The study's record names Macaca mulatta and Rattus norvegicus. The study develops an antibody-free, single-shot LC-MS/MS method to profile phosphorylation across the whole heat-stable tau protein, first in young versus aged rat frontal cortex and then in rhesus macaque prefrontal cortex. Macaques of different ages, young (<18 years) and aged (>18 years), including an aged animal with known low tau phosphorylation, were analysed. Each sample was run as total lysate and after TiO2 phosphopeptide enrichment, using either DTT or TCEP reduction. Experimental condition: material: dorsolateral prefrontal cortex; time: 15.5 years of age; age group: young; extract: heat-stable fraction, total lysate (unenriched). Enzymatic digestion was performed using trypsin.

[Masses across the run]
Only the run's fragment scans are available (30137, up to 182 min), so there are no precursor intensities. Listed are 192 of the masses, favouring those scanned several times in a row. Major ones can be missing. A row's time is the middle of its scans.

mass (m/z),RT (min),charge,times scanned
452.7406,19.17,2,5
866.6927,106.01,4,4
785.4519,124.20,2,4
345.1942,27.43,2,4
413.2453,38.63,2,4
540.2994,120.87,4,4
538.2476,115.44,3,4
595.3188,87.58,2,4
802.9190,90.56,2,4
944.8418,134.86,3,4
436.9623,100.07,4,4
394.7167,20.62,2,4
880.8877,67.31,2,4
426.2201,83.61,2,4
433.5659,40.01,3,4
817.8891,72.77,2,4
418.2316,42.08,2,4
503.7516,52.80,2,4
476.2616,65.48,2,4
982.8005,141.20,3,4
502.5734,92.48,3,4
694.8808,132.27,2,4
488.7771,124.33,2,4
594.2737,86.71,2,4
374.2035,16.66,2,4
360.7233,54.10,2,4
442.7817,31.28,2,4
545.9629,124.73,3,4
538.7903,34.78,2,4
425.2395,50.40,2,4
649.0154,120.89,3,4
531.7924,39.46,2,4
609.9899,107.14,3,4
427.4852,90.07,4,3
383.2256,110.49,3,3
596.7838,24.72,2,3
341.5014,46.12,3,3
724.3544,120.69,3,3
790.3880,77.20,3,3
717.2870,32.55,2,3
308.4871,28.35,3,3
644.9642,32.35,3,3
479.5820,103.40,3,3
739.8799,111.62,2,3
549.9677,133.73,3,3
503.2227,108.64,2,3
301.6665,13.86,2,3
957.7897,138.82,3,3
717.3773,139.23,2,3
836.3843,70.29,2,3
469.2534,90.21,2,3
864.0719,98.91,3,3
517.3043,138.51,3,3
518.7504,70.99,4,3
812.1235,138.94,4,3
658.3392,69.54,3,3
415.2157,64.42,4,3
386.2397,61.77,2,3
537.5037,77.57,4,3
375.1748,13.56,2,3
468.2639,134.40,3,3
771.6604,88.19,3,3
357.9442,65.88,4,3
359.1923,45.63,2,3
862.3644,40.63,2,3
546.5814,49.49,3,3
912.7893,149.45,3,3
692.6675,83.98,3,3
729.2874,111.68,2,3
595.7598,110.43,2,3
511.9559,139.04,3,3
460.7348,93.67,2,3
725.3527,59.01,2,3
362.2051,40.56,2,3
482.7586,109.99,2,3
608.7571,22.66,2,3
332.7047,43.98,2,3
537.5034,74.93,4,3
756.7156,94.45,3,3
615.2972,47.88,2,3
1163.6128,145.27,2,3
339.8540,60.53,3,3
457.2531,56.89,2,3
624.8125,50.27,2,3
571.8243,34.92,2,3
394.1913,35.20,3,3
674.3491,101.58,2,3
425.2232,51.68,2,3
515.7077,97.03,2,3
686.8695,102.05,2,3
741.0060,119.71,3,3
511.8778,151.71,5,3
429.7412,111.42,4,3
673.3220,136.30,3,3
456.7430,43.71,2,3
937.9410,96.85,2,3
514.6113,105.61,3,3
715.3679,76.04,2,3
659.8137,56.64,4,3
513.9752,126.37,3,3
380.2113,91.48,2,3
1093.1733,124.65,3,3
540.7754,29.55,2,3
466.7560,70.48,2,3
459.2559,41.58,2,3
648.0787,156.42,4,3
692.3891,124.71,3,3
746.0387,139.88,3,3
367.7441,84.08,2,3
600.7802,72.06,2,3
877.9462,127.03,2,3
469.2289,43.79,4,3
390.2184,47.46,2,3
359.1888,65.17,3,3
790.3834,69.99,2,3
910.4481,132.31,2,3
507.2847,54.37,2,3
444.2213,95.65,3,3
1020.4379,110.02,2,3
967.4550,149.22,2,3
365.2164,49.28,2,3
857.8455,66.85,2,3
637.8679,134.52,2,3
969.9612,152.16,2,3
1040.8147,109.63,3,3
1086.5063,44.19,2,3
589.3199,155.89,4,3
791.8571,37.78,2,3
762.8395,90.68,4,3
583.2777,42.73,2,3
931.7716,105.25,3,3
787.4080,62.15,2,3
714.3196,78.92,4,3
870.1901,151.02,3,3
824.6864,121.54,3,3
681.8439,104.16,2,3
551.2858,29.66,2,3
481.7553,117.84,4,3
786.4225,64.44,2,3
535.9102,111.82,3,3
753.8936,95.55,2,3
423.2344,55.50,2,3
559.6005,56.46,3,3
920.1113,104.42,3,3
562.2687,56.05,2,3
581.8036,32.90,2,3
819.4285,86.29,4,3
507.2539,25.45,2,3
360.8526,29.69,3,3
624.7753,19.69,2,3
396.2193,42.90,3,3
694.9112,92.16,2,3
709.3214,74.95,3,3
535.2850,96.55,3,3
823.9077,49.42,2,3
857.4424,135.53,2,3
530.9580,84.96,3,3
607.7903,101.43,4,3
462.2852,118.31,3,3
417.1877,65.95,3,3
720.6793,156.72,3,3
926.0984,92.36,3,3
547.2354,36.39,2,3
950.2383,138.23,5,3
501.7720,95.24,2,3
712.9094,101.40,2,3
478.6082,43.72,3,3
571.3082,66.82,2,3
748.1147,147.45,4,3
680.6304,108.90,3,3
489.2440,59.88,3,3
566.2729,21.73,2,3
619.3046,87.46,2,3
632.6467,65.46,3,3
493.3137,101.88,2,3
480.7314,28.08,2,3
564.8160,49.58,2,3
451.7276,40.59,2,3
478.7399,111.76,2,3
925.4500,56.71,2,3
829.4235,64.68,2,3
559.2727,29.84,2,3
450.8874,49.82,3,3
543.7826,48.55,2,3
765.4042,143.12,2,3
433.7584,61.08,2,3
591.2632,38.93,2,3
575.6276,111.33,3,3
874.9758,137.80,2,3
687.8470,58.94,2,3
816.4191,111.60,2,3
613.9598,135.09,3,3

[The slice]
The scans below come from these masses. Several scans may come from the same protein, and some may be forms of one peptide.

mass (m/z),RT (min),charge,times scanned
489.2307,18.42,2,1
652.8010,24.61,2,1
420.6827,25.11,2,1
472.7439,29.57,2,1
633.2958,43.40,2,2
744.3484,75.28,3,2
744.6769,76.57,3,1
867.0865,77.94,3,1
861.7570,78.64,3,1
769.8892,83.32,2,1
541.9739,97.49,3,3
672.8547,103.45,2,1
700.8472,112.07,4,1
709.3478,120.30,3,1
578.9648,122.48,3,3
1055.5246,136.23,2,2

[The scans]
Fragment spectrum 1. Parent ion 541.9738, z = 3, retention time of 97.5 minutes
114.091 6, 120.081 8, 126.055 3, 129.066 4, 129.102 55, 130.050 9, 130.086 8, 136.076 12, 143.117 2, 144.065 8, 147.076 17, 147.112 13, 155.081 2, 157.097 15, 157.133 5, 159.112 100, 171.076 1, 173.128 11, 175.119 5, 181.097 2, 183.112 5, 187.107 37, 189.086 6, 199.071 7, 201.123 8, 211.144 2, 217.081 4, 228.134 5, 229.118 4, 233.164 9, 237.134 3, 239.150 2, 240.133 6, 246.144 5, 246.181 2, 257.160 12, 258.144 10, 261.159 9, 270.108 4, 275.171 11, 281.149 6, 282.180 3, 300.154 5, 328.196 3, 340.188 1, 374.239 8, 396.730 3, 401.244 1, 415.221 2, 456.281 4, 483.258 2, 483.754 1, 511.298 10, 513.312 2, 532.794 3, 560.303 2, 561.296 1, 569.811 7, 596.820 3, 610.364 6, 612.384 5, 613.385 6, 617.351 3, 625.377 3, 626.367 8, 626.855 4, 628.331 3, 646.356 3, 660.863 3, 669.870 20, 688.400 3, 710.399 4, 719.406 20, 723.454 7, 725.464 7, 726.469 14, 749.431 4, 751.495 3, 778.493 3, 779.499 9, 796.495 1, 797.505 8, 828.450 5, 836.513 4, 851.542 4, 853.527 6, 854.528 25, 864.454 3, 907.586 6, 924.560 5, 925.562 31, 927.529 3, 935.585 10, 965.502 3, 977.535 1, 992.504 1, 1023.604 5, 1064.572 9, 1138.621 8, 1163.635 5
Suggested sequence: SVVSLDGDKLVHVQK
Est. probability: 0.99
Peak assignments: 129.102 y1-H2O; 130.086 y1-NH3; 147.112 y1; 159.112 a2; 187.107 b2; 257.160 y2-H2O; 258.144 y2-NH3; 275.171 y2; 374.239 y3; 415.221 int VSLD; 456.281 int DKLV; 511.298 y4; 561.296 y10-NH3++; 569.811 y10++; 610.364 y5; 617.351 y11-H2O++; 660.863 y12-H2O++; 669.870 y12++; 710.399 y13-H2O++; 719.406 y13++; 723.454 y6; 851.542 y7; 1023.604 y9; 1138.621 y10

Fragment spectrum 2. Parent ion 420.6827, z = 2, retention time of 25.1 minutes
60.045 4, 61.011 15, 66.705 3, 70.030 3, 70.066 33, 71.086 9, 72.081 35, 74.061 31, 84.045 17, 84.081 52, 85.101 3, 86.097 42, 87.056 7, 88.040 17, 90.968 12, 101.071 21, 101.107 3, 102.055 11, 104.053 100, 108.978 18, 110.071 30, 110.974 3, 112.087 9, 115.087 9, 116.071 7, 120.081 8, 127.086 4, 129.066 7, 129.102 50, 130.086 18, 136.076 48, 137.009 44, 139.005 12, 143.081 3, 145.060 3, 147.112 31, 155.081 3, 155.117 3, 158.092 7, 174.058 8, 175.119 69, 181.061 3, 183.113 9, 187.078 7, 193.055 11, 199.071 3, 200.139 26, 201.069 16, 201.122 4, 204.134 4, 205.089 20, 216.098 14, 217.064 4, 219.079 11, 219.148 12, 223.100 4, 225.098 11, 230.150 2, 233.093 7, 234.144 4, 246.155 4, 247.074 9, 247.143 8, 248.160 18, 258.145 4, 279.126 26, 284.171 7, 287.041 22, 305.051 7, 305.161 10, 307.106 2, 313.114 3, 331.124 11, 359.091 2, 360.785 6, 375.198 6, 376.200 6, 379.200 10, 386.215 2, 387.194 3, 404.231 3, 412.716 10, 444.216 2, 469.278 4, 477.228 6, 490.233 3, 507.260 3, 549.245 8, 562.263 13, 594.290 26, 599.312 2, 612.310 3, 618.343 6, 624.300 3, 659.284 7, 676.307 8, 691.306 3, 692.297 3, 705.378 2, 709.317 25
Suggested sequence: MDSQMTK
Est. probability: 0.99
Peak assignments: 60.045 imm S; 74.061 imm T; 84.045 imm Q-NH3; 84.081 imm K-NH3; 88.040 imm D; 101.071 imm Q; 101.107 imm K; 104.053 imm M; 129.102 y1-H2O; 130.086 y1-NH3; 147.112 y1; 219.079 a2; 230.150 y2-H2O; 247.074 b2; 248.160 y2; 313.114 int DSQ-H2O; 331.124 int DSQ; 379.200 y3; 490.233 y4-NH3; 507.260 y4; 594.290 y5; 691.306 y6-H2O; 692.297 y6-NH3; 709.317 y6

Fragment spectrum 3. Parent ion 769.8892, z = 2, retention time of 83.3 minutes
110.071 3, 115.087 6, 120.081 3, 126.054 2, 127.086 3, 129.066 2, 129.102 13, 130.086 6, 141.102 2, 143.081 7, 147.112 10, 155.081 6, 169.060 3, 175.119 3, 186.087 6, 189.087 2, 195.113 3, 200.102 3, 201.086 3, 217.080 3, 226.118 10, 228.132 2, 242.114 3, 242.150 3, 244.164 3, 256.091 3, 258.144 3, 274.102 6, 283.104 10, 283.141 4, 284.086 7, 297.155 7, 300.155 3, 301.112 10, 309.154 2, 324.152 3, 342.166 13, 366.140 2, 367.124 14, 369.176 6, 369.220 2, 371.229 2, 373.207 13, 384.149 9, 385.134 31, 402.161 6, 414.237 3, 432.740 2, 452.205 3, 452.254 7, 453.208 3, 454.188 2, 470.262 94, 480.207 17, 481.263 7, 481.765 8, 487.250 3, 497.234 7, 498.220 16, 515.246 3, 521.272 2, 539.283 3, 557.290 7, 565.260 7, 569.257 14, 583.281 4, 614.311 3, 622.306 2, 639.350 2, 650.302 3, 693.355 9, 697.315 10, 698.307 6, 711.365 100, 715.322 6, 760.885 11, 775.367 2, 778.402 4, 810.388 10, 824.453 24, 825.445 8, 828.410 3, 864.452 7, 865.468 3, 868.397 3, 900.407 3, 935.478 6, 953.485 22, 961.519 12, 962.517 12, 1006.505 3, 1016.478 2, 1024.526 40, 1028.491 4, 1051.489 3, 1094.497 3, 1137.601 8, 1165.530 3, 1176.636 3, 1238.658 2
Suggested sequence: QGDTLAELPGSPPEK
Est. probability: 0.99
Peak assignments: 127.086 int PG-CO; 129.102 y1-H2O; 130.086 y1-NH3; 147.112 y1; 155.081 int PG; 169.060 b2-NH3; 186.087 b2; 189.087 int DT-CO; 195.113 int PP; 201.086 int AE; 217.080 int DT; 242.114 int PGS; 256.091 int GDT-H2O; 258.144 y2-H2O; 274.102 int GDT; 283.104 b3-H2O; 284.086 b3-NH3; 301.112 b3; 324.152 int PPE; 373.207 y3; 384.149 b4-H2O; 385.134 b4-NH3; 402.161 b4; 452.254 y4-H2O; 470.262 y4; 487.250 a5; 497.234 b5-H2O; 498.220 b5-NH3; 515.246 b5; 539.283 y5-H2O; 557.290 y5; 565.260 int PGSPPE; 569.257 b6-NH3; 614.311 y6; 693.355 y7-H2O; 697.315 b7-H2O; 711.365 y7; 715.322 b7; 760.885 parent-H2O++; 810.388 b8-H2O; 824.453 y8; 828.410 b8; 935.478 y9-H2O; 953.485 y9; 1024.526 y10; 1137.601 y11; 1238.658 y12

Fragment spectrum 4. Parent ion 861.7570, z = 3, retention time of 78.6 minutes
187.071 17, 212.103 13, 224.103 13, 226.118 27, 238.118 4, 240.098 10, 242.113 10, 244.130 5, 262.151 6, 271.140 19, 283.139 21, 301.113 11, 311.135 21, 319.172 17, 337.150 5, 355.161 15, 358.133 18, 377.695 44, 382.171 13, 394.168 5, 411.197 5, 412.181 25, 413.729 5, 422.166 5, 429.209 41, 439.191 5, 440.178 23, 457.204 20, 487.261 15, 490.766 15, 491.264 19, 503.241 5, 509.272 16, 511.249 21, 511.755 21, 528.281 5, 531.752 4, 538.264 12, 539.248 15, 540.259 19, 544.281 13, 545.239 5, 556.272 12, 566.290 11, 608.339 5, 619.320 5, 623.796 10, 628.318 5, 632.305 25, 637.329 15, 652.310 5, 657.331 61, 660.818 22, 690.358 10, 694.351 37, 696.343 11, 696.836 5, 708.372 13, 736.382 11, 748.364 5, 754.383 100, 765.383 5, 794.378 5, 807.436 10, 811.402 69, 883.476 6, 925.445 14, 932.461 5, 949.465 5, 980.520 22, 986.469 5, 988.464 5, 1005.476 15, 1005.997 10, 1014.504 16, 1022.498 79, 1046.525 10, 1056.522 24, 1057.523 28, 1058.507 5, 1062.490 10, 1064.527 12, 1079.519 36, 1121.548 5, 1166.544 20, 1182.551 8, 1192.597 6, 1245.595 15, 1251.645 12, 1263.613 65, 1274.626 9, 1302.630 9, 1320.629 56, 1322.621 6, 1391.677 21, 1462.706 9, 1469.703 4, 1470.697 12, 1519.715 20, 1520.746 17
Suggested sequence: GENGVVGPTGPVGAAGPSGPNGPP(+15.99)GPAGSR
Est. probability: 0.90
Peak assignments: 187.071 b2; 212.103 int PN; 224.103 int GPS-H2O; 226.118 int AGP; 242.113 int GPS; 262.151 y2; 271.140 int NGV; 283.139 int GPAG; 301.113 b3; 319.172 y3; 358.133 b4; 377.695 y8++; 382.171 int NGPP(+15.99); 429.209 a5; 439.191 b5-H2O; 440.178 b5-NH3; 457.204 b5; 487.261 y5; 503.241 y11-NH3++; 509.272 int PTGPVG; 511.755 y11++; 531.752 y12-NH3++; 538.264 b6-H2O; 539.248 b6-NH3; 540.259 y12++; 544.281 y6; 556.272 b6; 623.796 y14-NH3++; 632.305 y14++; 652.310 y15-NH3++; 657.331 y7; 660.818 y15++; 696.343 y16++; 736.382 y8-H2O; 754.383 y8; 794.378 b9-NH3; 811.402 b9; 925.445 y10; 1005.476 y11-NH3; 1005.997 y24-NH3++; 1014.504 y24++; 1022.498 y11; 1046.525 b12-H2O; 1062.490 y12-NH3; 1064.527 b12; 1079.519 y12; 1121.548 b13; 1166.544 y13; 1192.597 b14; 1245.595 y14-H2O; 1263.613 b15; 1302.630 b16-H2O; 1391.677 y16; 1462.706 y17; 1519.715 y18

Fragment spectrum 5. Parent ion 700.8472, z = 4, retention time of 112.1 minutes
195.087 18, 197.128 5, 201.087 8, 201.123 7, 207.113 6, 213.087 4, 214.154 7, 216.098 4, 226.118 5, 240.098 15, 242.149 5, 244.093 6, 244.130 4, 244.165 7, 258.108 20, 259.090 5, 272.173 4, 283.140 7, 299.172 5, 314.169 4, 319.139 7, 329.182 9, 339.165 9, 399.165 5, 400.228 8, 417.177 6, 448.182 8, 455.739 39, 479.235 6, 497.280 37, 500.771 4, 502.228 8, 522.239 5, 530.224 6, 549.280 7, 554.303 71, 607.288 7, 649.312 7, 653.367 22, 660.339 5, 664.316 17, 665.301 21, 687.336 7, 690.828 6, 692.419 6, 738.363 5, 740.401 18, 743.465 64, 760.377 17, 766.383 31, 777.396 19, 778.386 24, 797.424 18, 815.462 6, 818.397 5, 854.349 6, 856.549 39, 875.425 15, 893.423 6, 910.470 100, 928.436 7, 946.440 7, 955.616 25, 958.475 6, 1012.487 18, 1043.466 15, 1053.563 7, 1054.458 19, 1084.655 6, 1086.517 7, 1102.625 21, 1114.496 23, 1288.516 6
Suggested sequence: GHNGLQGLP(+15.99)GLAGHHGDQGAP(+15.99)GSVGPAGPR
Est. probability: 0.65
Alternatives: another sequence or form (0.35)
Peak assignments: 195.087 b2; 214.154 int LQ-CO; 216.098 int DQ-CO; 226.118 int GPA; 240.098 int P(+15.99)GS-H2O; 242.149 int LQ; 244.093 int DQ; 244.130 int GSV; 258.108 int P(+15.99)GS; 272.173 y2; 283.140 int GPAG; 299.172 int GLQ; 400.228 y4; 455.739 y10++; 479.235 b5; 497.280 y5; 549.280 int P(+15.99)GLAGH; 554.303 y6; 607.288 b6; 653.367 y7; 664.316 b7; 740.401 y8; 760.377 b16++; 777.396 b8; 797.424 y9; 910.470 y10; 1012.487 y22++

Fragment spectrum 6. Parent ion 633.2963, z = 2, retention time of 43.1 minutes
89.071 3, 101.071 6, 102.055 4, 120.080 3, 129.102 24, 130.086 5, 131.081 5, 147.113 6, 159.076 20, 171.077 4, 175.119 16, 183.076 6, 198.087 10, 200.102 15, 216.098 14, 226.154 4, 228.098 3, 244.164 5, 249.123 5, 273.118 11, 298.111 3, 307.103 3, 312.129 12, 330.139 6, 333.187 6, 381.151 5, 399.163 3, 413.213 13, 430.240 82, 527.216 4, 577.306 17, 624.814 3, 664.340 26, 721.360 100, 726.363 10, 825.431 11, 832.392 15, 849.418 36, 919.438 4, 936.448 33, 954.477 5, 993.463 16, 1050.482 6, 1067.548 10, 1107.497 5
Suggested sequence: TGGGGSQGSFPGTR
Est. probability: 0.99
Peak assignments: 101.071 imm Q; 120.080 imm F; 131.081 a2; 159.076 b2; 175.119 y1; 198.087 b3-H2O; 216.098 b3; 273.118 b4; 312.129 b5-H2O; 330.139 b5; 333.187 y3; 399.163 b6-H2O; 413.213 y4-NH3; 430.240 y4; 527.216 b7-H2O; 577.306 y5; 664.340 y6; 721.360 y7; 832.392 y8-NH3; 849.418 y8; 936.448 y9; 993.463 y10; 1050.482 y11

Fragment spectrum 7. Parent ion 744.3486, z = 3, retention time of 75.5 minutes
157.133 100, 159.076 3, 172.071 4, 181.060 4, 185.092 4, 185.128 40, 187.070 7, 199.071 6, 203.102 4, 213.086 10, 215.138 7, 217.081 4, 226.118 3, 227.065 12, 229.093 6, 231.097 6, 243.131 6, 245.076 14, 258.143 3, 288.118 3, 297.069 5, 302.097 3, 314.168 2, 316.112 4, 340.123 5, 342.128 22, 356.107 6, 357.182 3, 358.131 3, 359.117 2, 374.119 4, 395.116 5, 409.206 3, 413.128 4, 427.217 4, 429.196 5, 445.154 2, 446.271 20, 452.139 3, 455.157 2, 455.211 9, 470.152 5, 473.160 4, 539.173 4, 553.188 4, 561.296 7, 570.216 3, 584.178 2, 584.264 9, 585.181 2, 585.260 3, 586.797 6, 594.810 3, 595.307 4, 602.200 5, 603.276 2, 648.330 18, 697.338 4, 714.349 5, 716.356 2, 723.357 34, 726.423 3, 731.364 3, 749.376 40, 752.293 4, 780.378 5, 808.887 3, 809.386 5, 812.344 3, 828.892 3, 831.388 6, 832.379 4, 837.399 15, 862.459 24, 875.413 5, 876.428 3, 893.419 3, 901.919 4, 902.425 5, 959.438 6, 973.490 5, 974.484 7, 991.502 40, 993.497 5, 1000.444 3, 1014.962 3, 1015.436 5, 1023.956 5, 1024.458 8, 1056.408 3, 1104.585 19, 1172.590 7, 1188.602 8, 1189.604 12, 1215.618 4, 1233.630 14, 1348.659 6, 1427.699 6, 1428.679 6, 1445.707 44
Suggested sequence: AIEDEGGNPDEIEITSDGNKK
Est. probability: 0.99
Peak assignments: 157.133 a2; 159.076 int EG-CO; 172.071 int GN; 185.092 int PD-CO; 185.128 b2; 187.070 int EG; 213.086 int PD; 215.138 int IT; 217.081 int ED-CO; 227.065 int ED-H2O; 229.093 int GGN; 243.131 int IE; 245.076 int ED; 302.097 int DEG; 314.168 b3; 342.128 int PDE; 356.107 int EDE-H2O; 359.117 int DEGG; 374.119 int EDE; 429.196 b4; 446.271 y4; 455.211 int PDEI; 561.296 y5; 648.330 y6; 697.338 int PDEIEI; 714.349 y13-H2O++; 723.357 y13++; 731.364 y7-H2O; 749.376 y7; 780.378 y14++; 808.887 y15++; 809.386 y15++ 13C; 828.892 y16-NH3++; 837.399 y16++; 862.459 y8; 901.919 y17++; 902.425 y17++ 13C; 959.438 y18++; 973.490 y9-H2O; 974.484 y9-NH3; 991.502 y9; 1015.436 y19-NH3++; 1023.956 y19++; 1024.458 y19++ 13C; 1104.585 y10; 1215.618 y11-H2O; 1233.630 y11; 1348.659 y12; 1427.699 y13-H2O; 1428.679 y13-NH3; 1445.707 y13

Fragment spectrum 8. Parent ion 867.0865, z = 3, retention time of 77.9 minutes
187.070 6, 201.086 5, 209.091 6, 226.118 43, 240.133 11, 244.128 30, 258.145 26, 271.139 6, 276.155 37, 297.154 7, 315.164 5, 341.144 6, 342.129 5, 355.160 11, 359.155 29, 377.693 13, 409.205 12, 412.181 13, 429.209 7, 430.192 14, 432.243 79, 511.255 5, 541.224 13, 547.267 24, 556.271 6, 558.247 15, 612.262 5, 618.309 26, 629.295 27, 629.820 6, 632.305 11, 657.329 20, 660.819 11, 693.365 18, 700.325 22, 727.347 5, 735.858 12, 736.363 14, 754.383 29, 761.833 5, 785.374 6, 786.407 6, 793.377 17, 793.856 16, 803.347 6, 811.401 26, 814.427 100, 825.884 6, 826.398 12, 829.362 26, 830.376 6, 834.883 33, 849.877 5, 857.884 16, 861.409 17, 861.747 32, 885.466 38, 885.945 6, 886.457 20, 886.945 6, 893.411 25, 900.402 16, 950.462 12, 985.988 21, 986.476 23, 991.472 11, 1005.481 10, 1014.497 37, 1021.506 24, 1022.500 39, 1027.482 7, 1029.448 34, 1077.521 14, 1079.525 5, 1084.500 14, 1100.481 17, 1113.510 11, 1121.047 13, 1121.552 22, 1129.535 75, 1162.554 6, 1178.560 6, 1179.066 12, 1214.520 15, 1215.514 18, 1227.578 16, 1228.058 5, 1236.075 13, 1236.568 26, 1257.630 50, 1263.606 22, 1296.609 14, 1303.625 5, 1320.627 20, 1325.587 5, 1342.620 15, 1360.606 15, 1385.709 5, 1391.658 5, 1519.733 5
Suggested sequence: unknown

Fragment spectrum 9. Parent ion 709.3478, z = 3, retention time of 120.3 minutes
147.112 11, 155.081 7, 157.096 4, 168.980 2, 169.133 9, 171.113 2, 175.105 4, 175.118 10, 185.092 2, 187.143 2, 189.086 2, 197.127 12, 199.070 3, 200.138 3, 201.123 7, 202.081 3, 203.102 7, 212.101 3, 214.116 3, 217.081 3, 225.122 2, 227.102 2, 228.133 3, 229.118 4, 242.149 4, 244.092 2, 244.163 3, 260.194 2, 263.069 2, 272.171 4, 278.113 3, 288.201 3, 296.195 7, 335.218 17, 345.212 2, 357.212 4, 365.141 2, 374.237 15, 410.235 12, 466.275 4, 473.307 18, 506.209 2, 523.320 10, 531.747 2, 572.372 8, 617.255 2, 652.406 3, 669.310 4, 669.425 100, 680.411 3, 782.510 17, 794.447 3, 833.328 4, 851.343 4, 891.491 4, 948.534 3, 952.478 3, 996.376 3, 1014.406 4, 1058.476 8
Suggested sequence: TTGLDM(+15.99)SEYNSEIPVVNLK
Est. probability: 0.99
Peak assignments: 147.112 y1; 169.133 int PV-CO; 171.113 int GL; 175.105 a2; 185.092 b2-H2O; 189.086 int SE-CO; 197.127 int PV; 199.070 int SE-H2O; 200.138 int NL-CO; 201.123 int LD-CO; 202.081 int NS; 203.102 b2; 214.116 int VN; 217.081 int SE; 228.133 int NL; 229.118 int LD; 260.194 y2; 263.069 int DM(+15.99); 278.113 int YN; 296.195 int PVV; 335.218 y6++; 357.212 y3-NH3; 365.141 int YNS; 374.237 y3; 410.235 int PVVN; 473.307 y4; 523.320 int PVVNL; 572.372 y5; 617.255 b6-H2O; 652.406 y6-NH3; 669.425 y6; 782.510 y7; 833.328 b8-H2O; 851.343 b8; 1014.406 b9

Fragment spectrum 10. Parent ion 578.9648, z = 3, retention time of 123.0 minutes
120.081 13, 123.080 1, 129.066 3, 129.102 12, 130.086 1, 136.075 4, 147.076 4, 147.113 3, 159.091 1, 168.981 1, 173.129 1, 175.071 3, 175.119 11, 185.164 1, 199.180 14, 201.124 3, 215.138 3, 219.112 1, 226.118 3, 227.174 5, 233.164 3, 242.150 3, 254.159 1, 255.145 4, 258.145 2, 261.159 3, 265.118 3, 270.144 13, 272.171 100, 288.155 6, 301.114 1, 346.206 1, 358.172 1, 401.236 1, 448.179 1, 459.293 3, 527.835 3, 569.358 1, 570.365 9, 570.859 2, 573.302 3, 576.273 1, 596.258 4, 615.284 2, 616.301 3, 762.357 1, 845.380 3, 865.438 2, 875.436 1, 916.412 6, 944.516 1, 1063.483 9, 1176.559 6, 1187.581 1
Suggested sequence: SSIIFAGGDKWSVDPR
Est. probability: 0.90
Peak assignments: 120.081 imm F; 129.066 int AG; 147.076 a2; 159.091 imm W; 173.129 int SI-CO; 175.071 b2; 175.119 y1; 199.180 int II-CO; 201.124 int SI; 219.112 int FA; 227.174 int II; 233.164 int IF-CO; 254.159 y2-H2O; 255.145 y2-NH3; 261.159 int IF; 270.144 b3-H2O; 272.171 y2; 288.155 b3; 301.114 int AGGD; 358.172 int GGDK; 401.236 b4; 573.302 y5; 616.301 b12-H2O++; 1187.581 y11

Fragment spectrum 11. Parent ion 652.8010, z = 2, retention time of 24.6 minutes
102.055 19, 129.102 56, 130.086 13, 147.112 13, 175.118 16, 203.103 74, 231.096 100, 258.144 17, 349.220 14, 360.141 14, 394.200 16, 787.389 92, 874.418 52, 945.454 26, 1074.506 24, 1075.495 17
Suggested sequence: TEEASPANTEQK
Est. probability: 0.90
Peak assignments: 102.055 imm E; 129.102 y1-H2O; 130.086 y1-NH3; 147.112 y1; 203.103 a2; 231.096 b2; 258.144 y2-NH3; 360.141 b3; 394.200 y7++; 787.389 y7; 874.418 y8; 945.454 y9; 1074.506 y10

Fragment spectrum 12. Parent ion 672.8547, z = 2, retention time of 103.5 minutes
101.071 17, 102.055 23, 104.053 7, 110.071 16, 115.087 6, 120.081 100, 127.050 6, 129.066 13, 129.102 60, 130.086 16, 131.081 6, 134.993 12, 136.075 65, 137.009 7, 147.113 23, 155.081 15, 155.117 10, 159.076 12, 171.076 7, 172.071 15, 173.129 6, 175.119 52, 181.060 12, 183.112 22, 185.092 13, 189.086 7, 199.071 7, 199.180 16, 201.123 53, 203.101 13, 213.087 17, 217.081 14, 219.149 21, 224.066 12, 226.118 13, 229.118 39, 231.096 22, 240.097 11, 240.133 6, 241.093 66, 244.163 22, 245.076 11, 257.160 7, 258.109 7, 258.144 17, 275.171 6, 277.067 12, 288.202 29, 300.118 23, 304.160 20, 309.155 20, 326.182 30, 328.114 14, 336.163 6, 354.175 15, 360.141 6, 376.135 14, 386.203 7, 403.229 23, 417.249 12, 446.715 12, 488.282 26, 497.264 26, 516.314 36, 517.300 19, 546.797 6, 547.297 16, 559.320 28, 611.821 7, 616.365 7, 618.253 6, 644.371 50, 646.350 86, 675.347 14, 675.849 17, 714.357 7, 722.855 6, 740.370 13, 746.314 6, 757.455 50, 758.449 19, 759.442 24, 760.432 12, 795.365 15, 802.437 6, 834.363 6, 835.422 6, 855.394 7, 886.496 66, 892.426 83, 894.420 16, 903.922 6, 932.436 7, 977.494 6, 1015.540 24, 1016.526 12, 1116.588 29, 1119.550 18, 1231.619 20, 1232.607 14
Suggested sequence: LDTEELQLVER
Est. probability: 0.99
Peak assignments: 101.071 imm Q; 102.055 imm E; 175.119 y1; 201.123 a2; 229.118 b2; 304.160 y2; 360.141 int TEE; 386.203 y3-NH3; 403.229 y3; 516.314 y4; 644.371 y5; 757.455 y6; 886.496 y7; 1015.540 y8; 1116.588 y9; 1231.619 y10

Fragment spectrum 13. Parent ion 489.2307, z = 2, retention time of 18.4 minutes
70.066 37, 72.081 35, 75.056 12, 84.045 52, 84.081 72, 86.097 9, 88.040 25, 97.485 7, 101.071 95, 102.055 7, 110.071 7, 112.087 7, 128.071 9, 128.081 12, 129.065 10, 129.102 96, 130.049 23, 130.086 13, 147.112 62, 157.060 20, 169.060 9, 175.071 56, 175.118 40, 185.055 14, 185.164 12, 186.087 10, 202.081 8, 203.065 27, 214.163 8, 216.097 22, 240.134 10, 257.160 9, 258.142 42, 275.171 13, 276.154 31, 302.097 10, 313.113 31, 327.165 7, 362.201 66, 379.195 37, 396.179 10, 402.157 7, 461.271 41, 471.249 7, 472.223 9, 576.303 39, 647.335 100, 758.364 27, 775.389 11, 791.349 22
Suggested sequence: DSQADVSQK
Est. probability: 0.99
Peak assignments: 72.081 imm V; 84.045 imm Q-NH3; 84.081 imm K-NH3; 88.040 a1; 101.071 imm Q; 129.102 y1-H2O; 130.086 y1-NH3; 147.112 y1; 175.071 a2; 185.055 b2-H2O; 203.065 b2; 216.097 int SQ; 257.160 y2-H2O; 258.142 y2-NH3; 275.171 y2; 313.113 b3-H2O; 362.201 y3; 379.195 y7-H2O++; 402.157 b4; 461.271 y4; 576.303 y5; 647.335 y6; 758.364 y7-NH3; 775.389 y7

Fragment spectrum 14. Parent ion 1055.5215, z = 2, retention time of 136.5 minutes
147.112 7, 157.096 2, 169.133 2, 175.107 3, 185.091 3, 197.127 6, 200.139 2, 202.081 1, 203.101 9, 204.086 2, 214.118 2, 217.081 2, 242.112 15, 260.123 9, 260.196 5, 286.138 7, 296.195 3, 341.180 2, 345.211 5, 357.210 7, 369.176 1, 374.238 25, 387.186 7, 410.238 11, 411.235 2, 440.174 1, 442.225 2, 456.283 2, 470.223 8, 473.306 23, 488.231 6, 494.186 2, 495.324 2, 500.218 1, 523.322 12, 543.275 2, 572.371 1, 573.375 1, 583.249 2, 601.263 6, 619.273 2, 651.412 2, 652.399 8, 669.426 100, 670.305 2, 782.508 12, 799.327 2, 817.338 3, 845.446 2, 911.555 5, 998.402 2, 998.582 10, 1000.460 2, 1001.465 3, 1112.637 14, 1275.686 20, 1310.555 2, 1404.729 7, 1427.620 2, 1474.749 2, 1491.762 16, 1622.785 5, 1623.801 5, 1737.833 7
Relative to scan 9, this peptide measures about 15.99 Da lighter. The peaks in common include that scan's b2, y1, y2, y3, y4, y5, y6 and y7. Shifted by that mass: that scan's b9 to 998.402.
Suggested sequence: TTGLDMSEYNSEIPVVNLK
Est. probability: 0.99
Peak assignments: 147.112 y1; 169.133 int PV-CO; 175.107 a2; 185.091 b2-H2O; 197.127 int PV; 202.081 int NS; 203.101 b2; 214.118 int VN; 217.081 int SE; 242.112 b3-H2O; 260.123 b3; 260.196 y2; 286.138 int GLD; 296.195 int PVV; 357.210 y3-NH3; 374.238 y3; 387.186 int TGLD; 410.238 int PVVN; 456.283 y4-NH3; 470.223 b5-H2O; 473.306 y4; 488.231 b5; 494.186 int SEYN; 523.322 int PVVNL; 572.371 y5; 601.263 b6-H2O; 619.273 b6; 652.399 y6-NH3; 669.426 y6; 782.508 y7; 817.338 b8-H2O; 911.555 y8; 998.402 b9; 998.582 y9; 1112.637 y10; 1275.686 y11; 1404.729 y12; 1474.749 y13-NH3; 1491.762 y13; 1622.785 y14; 1623.801 y14 13C; 1737.833 y15

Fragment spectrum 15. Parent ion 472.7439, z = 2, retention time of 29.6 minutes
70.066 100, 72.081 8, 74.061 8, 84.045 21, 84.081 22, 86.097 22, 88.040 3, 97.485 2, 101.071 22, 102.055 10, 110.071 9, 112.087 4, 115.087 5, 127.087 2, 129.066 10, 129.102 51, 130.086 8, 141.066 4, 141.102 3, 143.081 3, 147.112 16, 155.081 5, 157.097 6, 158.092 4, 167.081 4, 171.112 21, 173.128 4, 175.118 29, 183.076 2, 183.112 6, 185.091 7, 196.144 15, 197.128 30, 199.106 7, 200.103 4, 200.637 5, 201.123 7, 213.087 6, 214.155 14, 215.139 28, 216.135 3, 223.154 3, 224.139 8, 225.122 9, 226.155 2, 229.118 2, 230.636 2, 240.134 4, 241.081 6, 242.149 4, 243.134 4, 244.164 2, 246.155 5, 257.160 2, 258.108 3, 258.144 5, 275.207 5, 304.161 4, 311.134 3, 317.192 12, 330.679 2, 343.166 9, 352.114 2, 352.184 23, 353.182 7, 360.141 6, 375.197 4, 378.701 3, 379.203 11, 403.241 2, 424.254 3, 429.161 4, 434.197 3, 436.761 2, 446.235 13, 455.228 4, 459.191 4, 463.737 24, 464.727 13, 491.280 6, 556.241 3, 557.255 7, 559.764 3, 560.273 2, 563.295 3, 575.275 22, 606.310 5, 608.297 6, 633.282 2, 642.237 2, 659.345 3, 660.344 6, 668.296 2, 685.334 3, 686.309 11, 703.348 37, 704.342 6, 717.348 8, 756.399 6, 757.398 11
Suggested sequence: QLQEEAAR
Est. probability: 0.99
Peak assignments: 84.045 imm E-H2O; 86.097 imm L/I; 101.071 a1; 102.055 imm E; 112.087 imm R-NH3; 158.092 y1-NH3; 175.118 y1; 214.155 a2; 224.139 b2-H2O; 225.122 b2-NH3; 242.149 b2; 246.155 y2; 317.192 y3; 343.166 y6-H2O++; 353.182 b3-NH3; 446.235 y4; 463.737 parent-H2O++; 575.275 y5; 686.309 y6-NH3

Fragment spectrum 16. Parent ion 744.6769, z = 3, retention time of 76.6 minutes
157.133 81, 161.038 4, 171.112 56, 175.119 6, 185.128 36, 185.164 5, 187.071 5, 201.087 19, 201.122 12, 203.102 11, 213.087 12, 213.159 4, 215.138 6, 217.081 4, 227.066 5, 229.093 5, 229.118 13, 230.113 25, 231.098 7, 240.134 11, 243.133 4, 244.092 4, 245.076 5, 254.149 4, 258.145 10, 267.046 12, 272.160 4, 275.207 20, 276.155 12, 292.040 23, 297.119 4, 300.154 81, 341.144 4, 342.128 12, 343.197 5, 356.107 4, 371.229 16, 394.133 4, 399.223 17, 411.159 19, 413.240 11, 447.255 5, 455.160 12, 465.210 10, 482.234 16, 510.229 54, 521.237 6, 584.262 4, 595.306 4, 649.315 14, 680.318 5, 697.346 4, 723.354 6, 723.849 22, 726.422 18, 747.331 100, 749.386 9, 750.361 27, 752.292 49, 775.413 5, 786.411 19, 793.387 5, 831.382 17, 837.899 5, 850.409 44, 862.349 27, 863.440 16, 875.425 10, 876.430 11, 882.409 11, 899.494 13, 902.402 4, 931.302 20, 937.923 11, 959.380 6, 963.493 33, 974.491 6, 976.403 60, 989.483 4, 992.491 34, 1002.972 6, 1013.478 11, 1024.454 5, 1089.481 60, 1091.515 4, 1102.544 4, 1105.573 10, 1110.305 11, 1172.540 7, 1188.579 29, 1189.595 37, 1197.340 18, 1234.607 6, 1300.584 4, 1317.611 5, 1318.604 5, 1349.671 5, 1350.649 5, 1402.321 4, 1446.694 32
Relative to scan 7, the neutral mass is about 0.98 Da heavier. The peaks in common include that scan's b2. Shifted by that mass: that scan's y4 to 447.255, y6 to 649.315, y7 to 750.361, y8 to 863.440, y9 to 992.491.
Suggested sequence: AIEDEGGNPDEIEITSDGN(+0.98)KK
Est. probability: 0.95
Peak assignments: 157.133 a2; 185.128 b2; 229.093 int GGN; 244.092 int EGG; 275.207 y2; 342.128 int PDE; 447.255 y4; 649.315 y6; 723.849 y13++; 750.361 y7; 837.899 y16++; 863.440 y8; 992.491 y9; 1024.454 y19++; 1105.573 y10; 1234.607 y11; 1446.694 y13

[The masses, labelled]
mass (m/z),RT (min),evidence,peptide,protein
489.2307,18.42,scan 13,DSQADVSQK,LZTS3
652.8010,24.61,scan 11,TEEASPANTEQK,ZSCAN18
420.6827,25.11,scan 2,MDSQMTK,Stx1b
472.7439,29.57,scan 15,QLQEEAAR,LZTS3
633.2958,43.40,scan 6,TGGGGSQGSFPGTR,LZTS3
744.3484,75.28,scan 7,AIEDEGGNPDEIEITSDGNKK,Scaffold attachment factor B1 isoform 2 (H9FY80)
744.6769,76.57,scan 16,AIEDEGGNPDEIEITSDGN(+0.98)KK,Scaffold attachment factor B1 isoform 2 (H9FY80)
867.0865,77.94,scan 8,unlabelled,-
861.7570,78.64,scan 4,GENGVVGPTGPVGAAGPSGPNGPP(+15.99)GPAGSR,COL1A2
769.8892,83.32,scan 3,QGDTLAELPGSPPEK,Reticulon (G7NCQ8)
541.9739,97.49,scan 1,SVVSLDGDKLVHVQK,Cytosolic fatty-acid binding proteins domain-containing protein (G7MQL6)
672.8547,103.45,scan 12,LDTEELQLVER,ZSCAN18
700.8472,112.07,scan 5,GHNGLQGLP(+15.99)GLAGHHGDQGAP(+15.99)GSVGPAGPR (uncertain),"COL1A2, if the peptide is right"
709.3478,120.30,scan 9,TTGLDM(+15.99)SEYNSEIPVVNLK,Reticulon (G7NCQ8)
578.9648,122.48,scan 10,SSIIFAGGDKWSVDPR,Neuronal growth regulator 1 (A0A8J8XL07)
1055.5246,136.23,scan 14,TTGLDMSEYNSEIPVVNLK,Reticulon (G7NCQ8)

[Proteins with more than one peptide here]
- Scans 3, 9 and 14: 2 peptides of Reticulon (EGK_06080, G7NCQ8). These scans cover residues 362-380 and 443-457 of its 1030 residues.
- Scans 6, 13 and 15: 3 peptides of Leucine zipper tumor suppressor family member 3 (LZTS3, F6QR40). These scans cover residues 89-102, 432-439 and 488-496 of its 703 residues.
- Scans 11 and 12: 2 peptides of Zinc finger and SCAN domain containing 18 (ZSCAN18, F7B3F1). These scans cover residues 204-215 and 261-271 of its 604 residues.